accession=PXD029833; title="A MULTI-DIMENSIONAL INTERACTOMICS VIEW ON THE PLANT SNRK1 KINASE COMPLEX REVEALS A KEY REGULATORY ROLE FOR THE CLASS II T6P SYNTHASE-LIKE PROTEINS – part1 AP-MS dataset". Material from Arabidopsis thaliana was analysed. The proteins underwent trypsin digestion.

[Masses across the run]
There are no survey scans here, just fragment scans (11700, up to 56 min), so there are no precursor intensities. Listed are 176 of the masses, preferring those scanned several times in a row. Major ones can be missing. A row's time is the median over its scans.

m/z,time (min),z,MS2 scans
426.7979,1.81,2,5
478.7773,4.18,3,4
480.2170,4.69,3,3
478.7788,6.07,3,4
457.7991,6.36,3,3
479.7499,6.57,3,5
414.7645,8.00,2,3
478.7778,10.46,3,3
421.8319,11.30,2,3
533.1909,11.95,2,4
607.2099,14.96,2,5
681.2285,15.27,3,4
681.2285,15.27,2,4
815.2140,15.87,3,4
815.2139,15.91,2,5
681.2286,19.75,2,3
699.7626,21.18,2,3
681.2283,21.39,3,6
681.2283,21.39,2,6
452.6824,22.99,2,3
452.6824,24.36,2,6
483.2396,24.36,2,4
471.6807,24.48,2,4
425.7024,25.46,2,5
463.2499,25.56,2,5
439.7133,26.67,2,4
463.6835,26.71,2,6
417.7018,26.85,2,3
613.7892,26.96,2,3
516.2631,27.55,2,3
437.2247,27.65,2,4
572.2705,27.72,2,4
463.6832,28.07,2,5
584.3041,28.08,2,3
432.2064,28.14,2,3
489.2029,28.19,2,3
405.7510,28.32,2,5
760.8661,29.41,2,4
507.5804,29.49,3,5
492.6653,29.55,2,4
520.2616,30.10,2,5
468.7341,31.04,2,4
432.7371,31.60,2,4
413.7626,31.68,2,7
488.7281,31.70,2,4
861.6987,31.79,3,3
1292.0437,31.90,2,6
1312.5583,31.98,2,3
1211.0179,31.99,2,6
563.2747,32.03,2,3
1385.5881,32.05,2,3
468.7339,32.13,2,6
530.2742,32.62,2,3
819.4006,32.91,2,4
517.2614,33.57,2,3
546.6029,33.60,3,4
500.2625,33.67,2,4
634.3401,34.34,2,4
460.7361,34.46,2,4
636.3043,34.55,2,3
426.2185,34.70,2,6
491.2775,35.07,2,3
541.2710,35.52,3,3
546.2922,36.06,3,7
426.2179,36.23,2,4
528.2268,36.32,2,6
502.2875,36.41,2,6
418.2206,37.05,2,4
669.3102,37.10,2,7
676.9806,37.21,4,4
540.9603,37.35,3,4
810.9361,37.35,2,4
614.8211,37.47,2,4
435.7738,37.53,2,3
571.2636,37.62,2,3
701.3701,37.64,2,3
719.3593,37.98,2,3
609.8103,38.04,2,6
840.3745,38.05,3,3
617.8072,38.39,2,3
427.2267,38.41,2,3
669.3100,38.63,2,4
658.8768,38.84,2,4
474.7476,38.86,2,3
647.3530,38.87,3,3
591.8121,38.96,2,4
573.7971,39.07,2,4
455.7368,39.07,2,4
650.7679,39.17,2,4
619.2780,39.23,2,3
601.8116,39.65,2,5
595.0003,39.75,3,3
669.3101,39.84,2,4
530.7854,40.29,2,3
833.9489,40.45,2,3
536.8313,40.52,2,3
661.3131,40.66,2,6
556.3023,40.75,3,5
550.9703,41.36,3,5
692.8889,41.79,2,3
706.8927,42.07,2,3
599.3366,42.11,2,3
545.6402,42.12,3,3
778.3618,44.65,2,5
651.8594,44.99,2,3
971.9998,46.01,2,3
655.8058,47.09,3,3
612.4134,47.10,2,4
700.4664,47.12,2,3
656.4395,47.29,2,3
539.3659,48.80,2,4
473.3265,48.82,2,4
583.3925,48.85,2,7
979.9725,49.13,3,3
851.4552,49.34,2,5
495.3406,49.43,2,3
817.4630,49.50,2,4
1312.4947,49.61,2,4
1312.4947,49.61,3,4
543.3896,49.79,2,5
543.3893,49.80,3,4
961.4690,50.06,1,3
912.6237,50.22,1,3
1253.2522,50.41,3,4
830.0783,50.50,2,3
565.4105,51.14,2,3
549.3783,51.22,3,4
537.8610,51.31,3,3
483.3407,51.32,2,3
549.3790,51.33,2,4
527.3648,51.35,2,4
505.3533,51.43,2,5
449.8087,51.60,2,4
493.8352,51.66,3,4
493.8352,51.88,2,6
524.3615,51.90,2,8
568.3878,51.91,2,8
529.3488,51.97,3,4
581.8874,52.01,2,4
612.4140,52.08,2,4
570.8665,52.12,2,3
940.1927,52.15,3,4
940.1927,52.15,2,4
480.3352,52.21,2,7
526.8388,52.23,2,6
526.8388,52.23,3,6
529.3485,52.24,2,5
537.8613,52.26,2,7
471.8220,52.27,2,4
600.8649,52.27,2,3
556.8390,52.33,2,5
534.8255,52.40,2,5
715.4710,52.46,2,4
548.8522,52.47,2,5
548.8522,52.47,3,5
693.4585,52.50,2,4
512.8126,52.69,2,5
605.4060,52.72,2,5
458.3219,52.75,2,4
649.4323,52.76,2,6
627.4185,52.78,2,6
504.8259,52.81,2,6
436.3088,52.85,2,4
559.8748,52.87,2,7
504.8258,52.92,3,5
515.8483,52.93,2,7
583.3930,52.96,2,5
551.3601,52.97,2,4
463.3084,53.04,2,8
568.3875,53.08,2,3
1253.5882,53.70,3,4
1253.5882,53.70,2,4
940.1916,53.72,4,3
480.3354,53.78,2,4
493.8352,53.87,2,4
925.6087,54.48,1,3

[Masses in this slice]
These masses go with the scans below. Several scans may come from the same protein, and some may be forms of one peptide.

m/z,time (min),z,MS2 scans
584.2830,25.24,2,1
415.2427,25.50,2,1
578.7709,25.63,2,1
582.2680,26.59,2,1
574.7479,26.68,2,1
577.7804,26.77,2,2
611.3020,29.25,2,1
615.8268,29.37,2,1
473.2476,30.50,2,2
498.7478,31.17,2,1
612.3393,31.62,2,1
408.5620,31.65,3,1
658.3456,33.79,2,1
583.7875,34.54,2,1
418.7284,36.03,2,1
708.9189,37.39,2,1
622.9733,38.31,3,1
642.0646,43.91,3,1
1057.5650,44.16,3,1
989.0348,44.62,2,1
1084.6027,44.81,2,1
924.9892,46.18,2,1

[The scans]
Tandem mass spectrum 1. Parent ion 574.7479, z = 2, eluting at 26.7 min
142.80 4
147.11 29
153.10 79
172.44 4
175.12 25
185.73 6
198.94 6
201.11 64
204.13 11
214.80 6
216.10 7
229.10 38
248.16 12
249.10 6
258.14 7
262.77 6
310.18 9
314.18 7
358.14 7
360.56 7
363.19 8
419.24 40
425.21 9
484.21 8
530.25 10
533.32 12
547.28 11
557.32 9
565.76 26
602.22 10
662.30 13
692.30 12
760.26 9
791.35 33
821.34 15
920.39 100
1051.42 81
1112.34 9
Possible sequences:
  PMEEDTNQGK [very high]
Fragment annotation:
mz,ion
147.11,y1
201.11,a2
204.13,y2
216.10,internal TN
229.10,b2
314.18,y3-H2O
358.14,b3
530.25,y5-NH3
547.28,y5
602.22,b5
662.30,y6
791.35,y7
920.39,y8
1051.42,y9

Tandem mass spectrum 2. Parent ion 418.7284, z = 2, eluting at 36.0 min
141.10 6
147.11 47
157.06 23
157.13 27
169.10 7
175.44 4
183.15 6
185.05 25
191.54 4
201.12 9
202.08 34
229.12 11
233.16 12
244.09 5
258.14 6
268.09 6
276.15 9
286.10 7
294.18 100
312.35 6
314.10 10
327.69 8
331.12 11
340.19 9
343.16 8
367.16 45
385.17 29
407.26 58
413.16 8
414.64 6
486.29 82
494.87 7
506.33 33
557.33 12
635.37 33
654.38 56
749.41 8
Possible sequences:
  SNEVIFK [very high]
Fragment annotation:
mz,ion
147.11,y1
185.05,b2-NH3
201.12,internal EV-CO
202.08,b2
229.12,internal EV
244.09,internal NE
294.18,y2
314.10,b3-NH3
331.12,b3
343.16,internal NEV
407.26,y3
413.16,b4-NH3
506.33,y4
635.37,y5
749.41,y6

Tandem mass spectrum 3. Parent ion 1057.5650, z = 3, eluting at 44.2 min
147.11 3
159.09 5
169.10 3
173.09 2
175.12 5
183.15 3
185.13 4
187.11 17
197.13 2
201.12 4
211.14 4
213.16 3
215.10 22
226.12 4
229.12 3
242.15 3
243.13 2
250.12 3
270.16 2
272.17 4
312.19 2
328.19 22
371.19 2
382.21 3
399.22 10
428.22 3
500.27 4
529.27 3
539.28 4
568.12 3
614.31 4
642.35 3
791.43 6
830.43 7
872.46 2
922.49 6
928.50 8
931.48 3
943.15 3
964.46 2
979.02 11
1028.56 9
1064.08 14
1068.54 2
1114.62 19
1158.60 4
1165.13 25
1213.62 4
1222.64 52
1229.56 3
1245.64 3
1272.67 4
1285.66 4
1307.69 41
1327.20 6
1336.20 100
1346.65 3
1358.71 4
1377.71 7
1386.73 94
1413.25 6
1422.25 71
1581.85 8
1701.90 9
Possible sequences:
  DVIATGGIDTTAVLFDRPSGQILSTLTGHSK [very high]
Fragment annotation:
mz,ion
147.11,y1
173.09,internal AT
185.13,internal IA
187.11,a2
201.12,internal LS
213.16,internal VI
215.10,b2
229.12,internal ID
242.15,internal QI
328.19,b3
399.22,b4
428.22,y4
500.27,b5
529.27,y5
539.28,b6-H2O
614.31,b7
642.35,y6
791.43,y15 2+
830.43,y8
922.49,y17 2+
979.02,y18 2+
1028.56,y19 2+
1064.08,y20 2+
1165.13,y22 2+
1222.64,y23 2+
1307.69,y25 2+
1327.20,y26-H2O 2+
1336.20,y26 2+
1377.71,y27-H2O 2+
1386.73,y27 2+
1413.25,y28-H2O 2+
1422.25,y28 2+
1581.85,y15

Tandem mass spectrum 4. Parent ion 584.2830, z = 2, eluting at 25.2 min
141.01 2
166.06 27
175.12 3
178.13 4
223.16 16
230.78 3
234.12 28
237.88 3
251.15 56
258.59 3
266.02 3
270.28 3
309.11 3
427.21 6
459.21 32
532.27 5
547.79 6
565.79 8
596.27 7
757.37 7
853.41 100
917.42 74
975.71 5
Possible sequences:
  IHPSHHHM[+15.9949]R [very high]
Fragment annotation:
mz,ion
175.12,y1
223.16,a2
251.15,b2
459.21,y3
532.27,y4-CH4SO
596.27,y4
853.41,y7-CH4SO
917.42,y7

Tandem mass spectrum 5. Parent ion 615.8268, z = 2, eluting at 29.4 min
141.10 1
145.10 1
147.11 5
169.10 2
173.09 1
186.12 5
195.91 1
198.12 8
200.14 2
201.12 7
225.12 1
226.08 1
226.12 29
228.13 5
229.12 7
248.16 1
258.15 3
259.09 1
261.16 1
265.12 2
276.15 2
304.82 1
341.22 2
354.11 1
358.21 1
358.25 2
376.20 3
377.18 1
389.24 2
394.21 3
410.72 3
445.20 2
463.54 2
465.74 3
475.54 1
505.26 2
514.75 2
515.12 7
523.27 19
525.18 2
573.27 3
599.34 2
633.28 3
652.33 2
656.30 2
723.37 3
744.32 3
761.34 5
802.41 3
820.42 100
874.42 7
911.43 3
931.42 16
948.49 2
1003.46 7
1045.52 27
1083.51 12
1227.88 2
Possible sequences:
  GKPQPAFEQTK [very high]
Fragment annotation:
mz,ion
147.11,y1
169.10,b2-NH3
186.12,b2
198.12,internal PQ-CO
226.12,internal PQ
248.16,y2
358.21,y3-H2O
394.21,b4-NH3
410.72,y7 2+
445.20,internal PAFE
465.74,y8-H2O 2+
505.26,y4
514.75,y9-NH3 2+
523.27,y9 2+
573.27,internal PAFEQ
652.33,y5
723.37,y6
802.41,y7-H2O
820.42,y7
948.49,y8
1045.52,y9

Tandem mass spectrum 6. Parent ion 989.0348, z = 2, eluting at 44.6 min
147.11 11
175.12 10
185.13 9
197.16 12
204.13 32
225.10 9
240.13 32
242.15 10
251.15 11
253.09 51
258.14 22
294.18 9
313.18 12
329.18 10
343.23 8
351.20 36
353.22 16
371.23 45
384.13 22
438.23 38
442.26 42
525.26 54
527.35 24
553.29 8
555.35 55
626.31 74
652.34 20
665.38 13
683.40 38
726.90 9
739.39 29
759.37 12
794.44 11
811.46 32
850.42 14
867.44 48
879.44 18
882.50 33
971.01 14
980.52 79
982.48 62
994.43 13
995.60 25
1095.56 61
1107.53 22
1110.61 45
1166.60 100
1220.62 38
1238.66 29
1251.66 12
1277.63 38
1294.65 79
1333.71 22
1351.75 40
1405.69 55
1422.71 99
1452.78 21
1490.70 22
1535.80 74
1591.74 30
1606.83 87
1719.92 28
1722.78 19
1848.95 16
Possible sequences:
  KEIALQQALDQITSSFGK [very high]
Fragment annotation:
mz,ion
147.11,y1
185.13,internal IA
204.13,y2
240.13,b2-H2O
242.15,internal LQ
258.14,b2
313.18,internal ALQ
343.23,a3
351.20,y3
353.22,b3-H2O
371.23,b3
438.23,y4
442.26,b4
525.26,y5
527.35,a5
555.35,b5
626.31,y6
683.40,b6
726.90,b13 2+
739.39,y7
794.44,b7-NH3
811.46,b7
850.42,y8-NH3
867.44,y8
882.50,b8
980.52,precursor-NH3 2+
982.48,y9
1095.56,y10
1110.61,b10
1166.60,y11
1238.66,b11
1277.63,y12-NH3
1294.65,y12
1351.75,b12
1405.69,y13-NH3
1422.71,y13
1452.78,b13
1535.80,y14
1606.83,y15
1719.92,y16
1848.95,y17

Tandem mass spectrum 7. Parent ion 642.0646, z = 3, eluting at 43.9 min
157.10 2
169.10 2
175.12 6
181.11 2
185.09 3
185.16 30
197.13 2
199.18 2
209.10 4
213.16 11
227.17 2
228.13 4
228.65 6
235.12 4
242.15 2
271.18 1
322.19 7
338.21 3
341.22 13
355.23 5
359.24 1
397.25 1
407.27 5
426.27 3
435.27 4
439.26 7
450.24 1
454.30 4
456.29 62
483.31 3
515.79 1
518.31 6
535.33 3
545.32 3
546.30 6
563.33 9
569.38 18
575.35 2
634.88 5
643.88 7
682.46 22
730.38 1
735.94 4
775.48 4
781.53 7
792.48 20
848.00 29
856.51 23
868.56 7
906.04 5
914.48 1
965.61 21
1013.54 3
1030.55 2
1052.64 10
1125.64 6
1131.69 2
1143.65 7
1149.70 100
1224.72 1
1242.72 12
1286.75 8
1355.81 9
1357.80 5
Possible sequences:
  LVQLLAHPSPSVLIPALR [very high]
Fragment annotation:
mz,ion
157.10,internal PS-CO
169.10,internal PA
175.12,y1
181.11,internal AH-CO
185.09,internal PS
185.16,a2
199.18,internal LL-CO
209.10,internal AH
213.16,b2
227.17,internal LL
228.13,internal VQ
228.65,y4 2+
235.12,internal HP
242.15,internal QL
271.18,y2-NH3
322.19,internal LAH
341.22,b3
355.23,internal QLL
359.24,y3
397.25,internal PSVL
426.27,y8-NH3 2+
435.27,internal LLAH
439.26,y4-NH3
454.30,b4
456.29,y4
483.31,y9 2+
518.31,y10-NH3 2+
563.33,b11-H2O 2+
569.38,y5
575.35,y11 2+
634.88,y12-H2O 2+
643.88,y12 2+
682.46,y6
735.94,y14 2+
775.48,b7
781.53,y7
792.48,y15 2+
848.00,y16-NH3 2+
856.51,y16 2+
868.56,y8
906.04,y17 2+
965.61,y9
1052.64,y10
1125.64,b11-H2O
1131.69,y11-H2O
1143.65,b11
1149.70,y11
1224.72,b12-H2O
1242.72,b12
1286.75,y12
1355.81,b13
1357.80,y13

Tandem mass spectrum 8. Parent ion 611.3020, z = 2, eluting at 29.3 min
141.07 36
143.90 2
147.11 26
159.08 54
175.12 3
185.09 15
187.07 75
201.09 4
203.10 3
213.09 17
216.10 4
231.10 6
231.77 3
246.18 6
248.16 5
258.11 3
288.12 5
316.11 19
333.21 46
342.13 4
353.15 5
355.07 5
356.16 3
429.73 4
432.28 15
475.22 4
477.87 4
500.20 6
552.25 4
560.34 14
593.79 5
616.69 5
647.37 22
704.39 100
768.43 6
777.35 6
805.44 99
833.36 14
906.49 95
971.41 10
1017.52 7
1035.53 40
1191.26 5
Possible sequences:
  GEETTGSQVSVK [very high]
Fragment annotation:
mz,ion
147.11,y1
159.08,a2
185.09,internal TT-H2O
187.07,b2
203.10,internal TT
213.09,internal ET-H2O
216.10,internal SQ
231.10,internal ET
246.18,y2
288.12,a3
316.11,b3
333.21,y3
432.28,y4
500.20,b5-H2O
560.34,y5
647.37,y6
704.39,y7
805.44,y8
906.49,y9
1017.52,y10-H2O
1035.53,y10

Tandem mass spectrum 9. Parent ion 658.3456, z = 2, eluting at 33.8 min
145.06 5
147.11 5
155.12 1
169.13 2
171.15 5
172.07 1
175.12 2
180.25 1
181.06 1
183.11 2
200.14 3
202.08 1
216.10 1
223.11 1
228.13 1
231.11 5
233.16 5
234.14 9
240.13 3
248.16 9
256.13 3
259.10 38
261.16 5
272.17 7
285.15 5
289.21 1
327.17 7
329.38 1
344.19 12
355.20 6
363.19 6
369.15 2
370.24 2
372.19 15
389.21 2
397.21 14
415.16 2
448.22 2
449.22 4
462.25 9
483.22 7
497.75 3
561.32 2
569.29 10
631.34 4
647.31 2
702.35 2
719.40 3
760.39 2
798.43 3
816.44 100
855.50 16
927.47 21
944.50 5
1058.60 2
Possible sequences:
  SGNIQPGTVVDTK [very high]
Fragment annotation:
mz,ion
145.06,b2
147.11,y1
172.07,internal GN
200.14,internal NI-CO
228.13,internal NI
231.11,a3
248.16,y2
256.13,internal PGT
259.10,b3
285.15,internal GNI
344.19,a4
355.20,internal PGTV
363.19,y3
372.19,b4
462.25,y4
483.22,b5-NH3
561.32,y5
569.29,internal PGTVVD
719.40,y7
798.43,y8-H2O
816.44,y8
927.47,y9-NH3
944.50,y9

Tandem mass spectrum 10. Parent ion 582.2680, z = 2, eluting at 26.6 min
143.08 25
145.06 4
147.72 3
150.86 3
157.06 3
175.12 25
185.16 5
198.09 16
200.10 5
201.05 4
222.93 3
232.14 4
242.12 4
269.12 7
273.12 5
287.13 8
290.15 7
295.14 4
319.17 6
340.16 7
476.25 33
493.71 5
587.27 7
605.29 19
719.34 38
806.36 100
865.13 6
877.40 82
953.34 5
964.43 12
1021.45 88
Possible sequences:
  AAGSASNESVDR [very high]
Fragment annotation:
mz,ion
143.08,b2
145.06,internal GS
175.12,y1
200.10,b3
269.12,b4-H2O
273.12,y2-NH3
287.13,b4
290.15,y2
340.16,b5-H2O
476.25,y4
605.29,y5
719.34,y6
806.36,y7
877.40,y8
964.43,y9
1021.45,y10

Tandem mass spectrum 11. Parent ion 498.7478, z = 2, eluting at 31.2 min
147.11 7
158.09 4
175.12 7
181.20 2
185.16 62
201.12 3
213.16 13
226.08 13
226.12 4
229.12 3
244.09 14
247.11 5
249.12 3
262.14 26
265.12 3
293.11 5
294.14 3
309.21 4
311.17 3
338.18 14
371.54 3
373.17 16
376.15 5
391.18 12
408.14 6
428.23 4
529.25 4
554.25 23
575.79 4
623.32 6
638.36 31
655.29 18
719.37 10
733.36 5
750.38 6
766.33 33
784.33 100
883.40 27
Possible sequences:
  LVETYEDK [very high]
Fragment annotation:
mz,ion
147.11,y1
185.16,a2
201.12,internal VE-CO
213.16,b2
229.12,internal VE
262.14,y2
265.12,internal TY
293.11,internal YE
373.17,y3-H2O
391.18,y3
408.14,internal YED
554.25,y4
655.29,y5
766.33,y6-H2O
784.33,y6
883.40,y7

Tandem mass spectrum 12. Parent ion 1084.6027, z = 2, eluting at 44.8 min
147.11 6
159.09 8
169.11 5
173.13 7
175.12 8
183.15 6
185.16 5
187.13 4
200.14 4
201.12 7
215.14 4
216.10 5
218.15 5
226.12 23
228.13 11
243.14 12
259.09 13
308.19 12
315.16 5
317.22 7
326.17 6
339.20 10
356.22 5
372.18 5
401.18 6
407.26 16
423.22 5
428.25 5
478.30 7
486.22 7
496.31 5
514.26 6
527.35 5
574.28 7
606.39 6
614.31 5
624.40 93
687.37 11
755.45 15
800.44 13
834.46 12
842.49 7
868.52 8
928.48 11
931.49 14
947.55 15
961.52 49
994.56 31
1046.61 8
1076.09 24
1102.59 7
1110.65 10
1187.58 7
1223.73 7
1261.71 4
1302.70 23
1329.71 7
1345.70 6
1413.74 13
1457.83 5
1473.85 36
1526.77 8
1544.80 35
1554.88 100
Possible sequences:
  EELNKPAYLEILMPPLVAK [very high]
Fragment annotation:
mz,ion
147.11,y1
200.14,y2-H2O
201.12,y2-NH3
218.15,y2
228.13,internal LN
243.14,internal NK
259.09,b2
308.19,internal PPL
317.22,y3
356.22,internal LNK
372.18,b3
407.26,internal PPLV
478.30,internal PPLVA
486.22,b4
527.35,y5
574.28,internal PAYLE
614.31,b5
624.40,y6
687.37,internal PAYLEI
755.45,y7
868.52,y8
1076.09,precursor-NH3 2+
1110.65,y10
1187.58,b10
1223.73,y11
1413.74,b12
1457.83,y13
1526.77,b13-H2O
1544.80,b13
1554.88,y14

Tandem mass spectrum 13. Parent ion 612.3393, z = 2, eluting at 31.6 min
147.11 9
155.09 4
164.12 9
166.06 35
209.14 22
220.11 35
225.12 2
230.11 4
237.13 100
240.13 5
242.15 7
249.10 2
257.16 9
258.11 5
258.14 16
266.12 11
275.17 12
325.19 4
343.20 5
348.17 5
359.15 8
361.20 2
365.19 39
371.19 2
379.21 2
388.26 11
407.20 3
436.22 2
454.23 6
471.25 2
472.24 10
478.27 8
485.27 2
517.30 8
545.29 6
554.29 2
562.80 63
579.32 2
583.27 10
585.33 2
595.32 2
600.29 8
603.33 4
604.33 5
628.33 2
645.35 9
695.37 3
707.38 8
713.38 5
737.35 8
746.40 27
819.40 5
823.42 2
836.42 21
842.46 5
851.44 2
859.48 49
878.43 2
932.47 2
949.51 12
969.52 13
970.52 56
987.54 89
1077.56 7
Possible sequences:
  VHQLTQELQK [very high]
Fragment annotation:
mz,ion
147.11,y1
209.14,a2
230.11,internal TQ
237.13,b2
242.15,internal QL
257.16,y2-H2O
258.11,internal QE
258.14,y2-NH3
266.12,internal HQ
275.17,y2
325.19,internal QLT-H2O
343.20,internal QLT
348.17,b3-NH3
359.15,internal TQE
365.19,b3
371.19,internal QEL
379.21,internal HQL
388.26,y3
471.25,internal QLTQ
472.24,internal LTQE
478.27,b4
485.27,y8-H2O 2+
517.30,y4
554.29,y9-NH3 2+
562.80,y9 2+
579.32,b5
603.33,precursor-H2O 2+
628.33,y5-NH3
645.35,y5
707.38,b6
746.40,y6
819.40,b7-NH3
836.42,b7
842.46,y7-NH3
859.48,y7
949.51,b8
969.52,y8-H2O
970.52,y8-NH3
987.54,y8
1077.56,b9

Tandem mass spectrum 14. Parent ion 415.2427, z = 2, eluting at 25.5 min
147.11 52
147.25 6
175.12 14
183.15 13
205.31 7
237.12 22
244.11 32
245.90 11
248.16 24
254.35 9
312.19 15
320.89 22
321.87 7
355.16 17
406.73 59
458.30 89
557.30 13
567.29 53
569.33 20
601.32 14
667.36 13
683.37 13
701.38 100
Possible sequences:
  KDQPITK [moderate]
Fragment annotation:
mz,ion
147.11,y1
248.16,y2
355.16,b3-NH3
406.73,precursor-NH3 2+
458.30,y4
569.33,y5-NH3
683.37,b6
701.38,y6

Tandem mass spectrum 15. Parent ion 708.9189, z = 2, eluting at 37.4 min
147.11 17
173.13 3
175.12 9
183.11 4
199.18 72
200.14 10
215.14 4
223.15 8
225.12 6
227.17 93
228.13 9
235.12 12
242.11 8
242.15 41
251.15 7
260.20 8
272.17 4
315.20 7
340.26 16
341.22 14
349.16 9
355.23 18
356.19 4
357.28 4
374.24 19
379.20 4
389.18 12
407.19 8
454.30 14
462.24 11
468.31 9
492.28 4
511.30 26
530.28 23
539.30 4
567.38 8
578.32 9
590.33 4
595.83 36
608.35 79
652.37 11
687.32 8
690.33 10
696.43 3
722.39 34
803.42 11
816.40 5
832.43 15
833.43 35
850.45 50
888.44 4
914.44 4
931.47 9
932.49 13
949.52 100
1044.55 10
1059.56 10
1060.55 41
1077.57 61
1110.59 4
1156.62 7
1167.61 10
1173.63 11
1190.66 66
Possible sequences:
  ILLQVQNPHNIK [very high]
Fragment annotation:
mz,ion
147.11,y1
199.18,a2
200.14,internal QV-CO
227.17,b2
228.13,internal QV
235.12,internal PH
242.15,internal LQ
260.20,y2
340.26,b3
341.22,internal LQV
349.16,internal NPH
355.23,internal LLQ
356.19,internal QVQ
374.24,y3
454.30,internal LLQV
462.24,internal PHNI
468.31,b4
511.30,y4
567.38,b5
595.83,y10 2+
608.35,y5
652.37,y11 2+
722.39,y6
833.43,y7-NH3
850.45,y7
932.49,y8-NH3
949.52,y8
1060.55,y9-NH3
1077.57,y9
1173.63,y10-NH3
1190.66,y10

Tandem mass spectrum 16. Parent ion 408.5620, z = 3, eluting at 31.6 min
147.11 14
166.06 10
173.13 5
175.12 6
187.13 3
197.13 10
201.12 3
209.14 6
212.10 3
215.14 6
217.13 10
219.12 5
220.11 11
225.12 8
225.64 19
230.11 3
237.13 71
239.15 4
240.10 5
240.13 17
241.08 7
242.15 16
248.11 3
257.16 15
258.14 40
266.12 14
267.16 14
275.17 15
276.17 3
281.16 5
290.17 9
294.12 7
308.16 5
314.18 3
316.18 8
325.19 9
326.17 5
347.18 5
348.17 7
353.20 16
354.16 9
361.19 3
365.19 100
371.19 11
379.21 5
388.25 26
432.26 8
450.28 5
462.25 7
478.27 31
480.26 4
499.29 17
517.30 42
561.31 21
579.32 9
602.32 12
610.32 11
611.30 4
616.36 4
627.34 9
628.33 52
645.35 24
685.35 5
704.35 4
The same neutral mass as scan 13, at another charge and at about the same time. Recurring here: scan 13's b3, b4, b5, y1, y2, y3, y4 and y5.
Possible sequences:
  VHQLTQELQK [very high]
Fragment annotation:
mz,ion
147.11,y1
197.13,internal LT-H2O
209.14,a2
212.10,internal TQ-H2O
215.14,internal LT
219.12,b2-H2O
230.11,internal TQ
237.13,b2
242.15,internal QL
257.16,y2-H2O
258.14,y2-NH3
266.12,internal HQ
275.17,y2
281.16,b5-H2O 2+
290.17,b5 2+
314.18,y5-H2O 2+
347.18,b3-H2O
348.17,b3-NH3
365.19,b3
371.19,internal QEL
379.21,internal HQL
388.25,y3
450.28,a4
478.27,b4
499.29,y4-H2O
517.30,y4
561.31,b5-H2O
579.32,b5
627.34,y5-H2O
628.33,y5-NH3
645.35,y5

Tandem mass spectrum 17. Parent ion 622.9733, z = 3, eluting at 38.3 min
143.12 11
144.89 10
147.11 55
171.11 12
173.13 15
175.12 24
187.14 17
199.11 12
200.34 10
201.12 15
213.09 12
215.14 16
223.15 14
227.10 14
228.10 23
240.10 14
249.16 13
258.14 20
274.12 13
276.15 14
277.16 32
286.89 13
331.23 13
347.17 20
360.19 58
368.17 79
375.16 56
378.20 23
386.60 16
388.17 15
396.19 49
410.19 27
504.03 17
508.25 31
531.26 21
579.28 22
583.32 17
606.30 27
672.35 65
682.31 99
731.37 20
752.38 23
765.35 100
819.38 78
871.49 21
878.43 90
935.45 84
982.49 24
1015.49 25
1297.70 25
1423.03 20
Possible sequences:
  K[+14.0157]FYNDHLESLQAMEK [high]
Fragment annotation:
mz,ion
147.11,y1
258.14,y2-H2O
276.15,y2
360.19,y6 2+
410.19,b6 2+
531.26,b8 2+
606.30,y5
682.31,b5
819.38,b6
935.45,y8

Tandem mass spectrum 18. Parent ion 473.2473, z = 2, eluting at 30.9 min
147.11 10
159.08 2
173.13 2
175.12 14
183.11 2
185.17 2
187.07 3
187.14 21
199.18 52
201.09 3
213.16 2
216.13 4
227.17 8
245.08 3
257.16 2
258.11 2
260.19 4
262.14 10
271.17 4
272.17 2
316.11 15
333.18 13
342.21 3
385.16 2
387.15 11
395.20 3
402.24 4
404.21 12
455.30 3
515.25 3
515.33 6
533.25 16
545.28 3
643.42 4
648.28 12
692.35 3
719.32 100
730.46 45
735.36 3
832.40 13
Possible sequences:
  LIADEAADK [very high]
Fragment annotation:
mz,ion
147.11,y1
159.08,internal AD-CO
187.07,internal AD
199.18,a2
201.09,internal EA
227.17,b2
245.08,internal DE
258.11,internal AAD
262.14,y2
316.11,internal ADE
333.18,y3
387.15,internal ADEA
404.21,y4
515.25,y5-H2O
533.25,y5
648.28,y6
719.32,y7
832.40,y8

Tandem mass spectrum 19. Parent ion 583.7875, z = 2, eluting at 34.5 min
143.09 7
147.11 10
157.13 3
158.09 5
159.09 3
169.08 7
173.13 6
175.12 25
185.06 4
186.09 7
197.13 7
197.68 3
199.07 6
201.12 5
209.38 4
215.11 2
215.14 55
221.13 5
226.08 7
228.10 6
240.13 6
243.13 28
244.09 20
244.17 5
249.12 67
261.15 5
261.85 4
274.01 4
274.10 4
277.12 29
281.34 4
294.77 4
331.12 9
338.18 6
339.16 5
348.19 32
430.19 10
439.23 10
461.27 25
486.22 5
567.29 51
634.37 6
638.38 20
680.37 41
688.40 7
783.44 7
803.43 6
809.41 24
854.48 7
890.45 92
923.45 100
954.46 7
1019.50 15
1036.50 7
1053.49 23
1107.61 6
Possible sequences:
  FESDQVLSNK [very high]
Fragment annotation:
mz,ion
147.11,y1
249.12,a2
261.15,y2
277.12,b2
331.12,internal SDQ
348.19,y3
430.19,internal SDQV
461.27,y4
688.40,y6
803.43,y7
890.45,y8
1019.50,y9

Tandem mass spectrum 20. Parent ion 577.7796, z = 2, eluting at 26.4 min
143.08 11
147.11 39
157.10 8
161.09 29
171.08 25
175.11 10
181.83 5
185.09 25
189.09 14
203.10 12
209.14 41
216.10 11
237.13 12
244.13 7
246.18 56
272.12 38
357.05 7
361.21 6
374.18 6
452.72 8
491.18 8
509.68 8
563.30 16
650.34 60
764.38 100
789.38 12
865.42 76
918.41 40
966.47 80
Possible sequences:
  STTTNSTTDVK [very high]
Fragment annotation:
mz,ion
147.11,y1
161.09,a2
171.08,b2-H2O
175.11,internal TT-CO
185.09,internal TT-H2O
189.09,b2
203.10,internal TT
216.10,internal TN
246.18,y2
272.12,b3-H2O
361.21,y3
374.18,y7-NH3 2+
563.30,y5
650.34,y6
764.38,y7
865.42,y8
966.47,y9

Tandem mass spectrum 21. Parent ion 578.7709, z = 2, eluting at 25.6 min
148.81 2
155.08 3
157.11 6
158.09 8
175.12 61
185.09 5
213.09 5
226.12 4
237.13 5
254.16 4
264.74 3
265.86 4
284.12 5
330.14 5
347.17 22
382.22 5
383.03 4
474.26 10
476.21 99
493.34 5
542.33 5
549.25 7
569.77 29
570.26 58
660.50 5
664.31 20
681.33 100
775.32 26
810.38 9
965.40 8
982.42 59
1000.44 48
Possible sequences:
  RPQPSDEGDR [very high]
Fragment annotation:
mz,ion
157.11,y1-H2O
158.09,y1-NH3
175.12,y1
185.09,internal PS
226.12,internal PQ
237.13,b2-NH3
254.16,b2
330.14,y3-NH3
347.17,y3
382.22,b3
476.21,y4
569.77,precursor-H2O 2+
570.26,precursor-NH3 2+
664.31,b6-NH3
681.33,b6
775.32,y7
810.38,b7
965.40,b9-NH3
982.42,b9
1000.44,y9

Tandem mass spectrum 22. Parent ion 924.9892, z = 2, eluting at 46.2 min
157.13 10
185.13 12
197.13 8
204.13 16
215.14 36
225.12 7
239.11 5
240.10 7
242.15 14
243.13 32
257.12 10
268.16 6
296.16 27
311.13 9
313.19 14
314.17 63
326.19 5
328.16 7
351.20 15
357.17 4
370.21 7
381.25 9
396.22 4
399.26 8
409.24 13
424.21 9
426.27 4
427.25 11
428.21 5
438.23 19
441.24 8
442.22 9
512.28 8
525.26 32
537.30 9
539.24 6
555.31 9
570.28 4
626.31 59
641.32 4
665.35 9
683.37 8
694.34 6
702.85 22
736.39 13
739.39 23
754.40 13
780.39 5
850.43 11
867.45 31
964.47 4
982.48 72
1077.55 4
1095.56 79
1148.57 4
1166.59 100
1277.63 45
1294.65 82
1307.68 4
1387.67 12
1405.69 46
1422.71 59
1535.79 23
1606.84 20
Relative to scan 6, the neutral mass is about 128.09 Da lighter. The peaks in common include scan 6's y8, y9, y10, y11, y12, y13, y14 and y15. Shifted by that mass: scan 6's b3 to 243.13 (b2 here), b4 to 314.17 (b3 here), b5 to 427.25 (b4 here), b6 to 555.31 (b5 here), b7 to 683.37 (b6 here).
Possible sequences:
  EIALQQALDQITSSFGK [very high]
Fragment annotation:
mz,ion
157.13,internal IA-CO
185.13,internal IA
204.13,y2
215.14,a2
225.12,b2-H2O
242.15,internal LQ
243.13,b2
257.12,internal QQ
296.16,b3-H2O
313.19,internal ALQ
314.17,b3
328.16,internal QQA
351.20,y3
357.17,internal LDQ
370.21,internal LQQ
399.26,a4
409.24,b4-H2O
426.27,internal IALQ
427.25,b4
428.21,internal QALD
438.23,y4
441.24,internal ALQQ
525.26,y5
537.30,b5-H2O
555.31,b5
626.31,y6
665.35,b6-H2O
683.37,b6
702.85,y13-H2O 2+
736.39,b7-H2O
739.39,y7
754.40,b7
850.43,y8-NH3
867.45,y8
964.47,y9-H2O
982.48,y9
1077.55,y10-H2O
1095.56,y10
1166.59,y11
1277.63,y12-NH3
1294.65,y12
1307.68,b12-NH3
1405.69,y13-NH3
1422.71,y13
1535.79,y14
1606.84,y15

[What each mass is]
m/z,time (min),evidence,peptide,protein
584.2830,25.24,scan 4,IHPSHHHM[+15.9949]R,FLXL2
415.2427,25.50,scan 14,KDQPITK (uncertain),"a variant or close relative of FMT, if the peptide is right"
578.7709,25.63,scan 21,RPQPSDEGDR,EFD
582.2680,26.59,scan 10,AAGSASNESVDR,UPL6
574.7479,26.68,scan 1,PMEEDTNQGK,Small nuclear ribonucleoprotein Sm D2 (Q8RUH0)
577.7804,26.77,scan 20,STTTNSTTDVK,FMT
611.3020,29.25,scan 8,GEETTGSQVSVK,At2g19490
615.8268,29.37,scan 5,GKPQPAFEQTK,IMPA6
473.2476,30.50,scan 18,LIADEAADK,At2g19490
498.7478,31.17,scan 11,LVETYEDK,ATO
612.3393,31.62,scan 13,VHQLTQELQK,FLXL2
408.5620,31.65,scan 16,VHQLTQELQK,FLXL2
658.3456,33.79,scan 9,SGNIQPGTVVDTK,AGO5
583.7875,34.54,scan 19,FESDQVLSNK,EFD
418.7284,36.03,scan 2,SNEVIFK,DNA/RNA-binding protein Alba-like domain-containing protein (A0A654EDD5)
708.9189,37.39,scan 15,ILLQVQNPHNIK,ADNT1
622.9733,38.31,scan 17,K[+14.0157]FYNDHLESLQAMEK,FLXL2
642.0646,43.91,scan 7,LVQLLAHPSPSVLIPALR,IMPA6
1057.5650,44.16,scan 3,DVIATGGIDTTAVLFDRPSGQILSTLTGHSK,PRP19A
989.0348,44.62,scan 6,KEIALQQALDQITSSFGK,At2g19490
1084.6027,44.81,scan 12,EELNKPAYLEILMPPLVAK,TRN1
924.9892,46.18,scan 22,EIALQQALDQITSSFGK,At2g19490

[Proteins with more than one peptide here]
- Scans 4, 13, 16 and 17: 3 peptides of Protein FLX-like 2 (FLXL2, Q84TD8). These scans cover residues 7-15, 160-169 and 203-217 of its 359 residues.
- Scans 5 and 7: 2 peptides of Importin subunit alpha-6 (IMPA6, Q9FWY7). These scans cover residues 235-245 and 293-310 of its 538 residues.
- Scans 6, 8, 18 and 22: 4 peptides of DNA repair protein recA homolog 3, mitochondrial (At2g19490, Q9ZUP2). These scans cover residues 58-75, 290-301 and 382-390 of its 430 residues.
- Scans 19 and 21: 2 peptides of Embryonic abundant protein-like (EFD, Q9M389). These scans cover residues 263-272 and 287-296 of its 323 residues.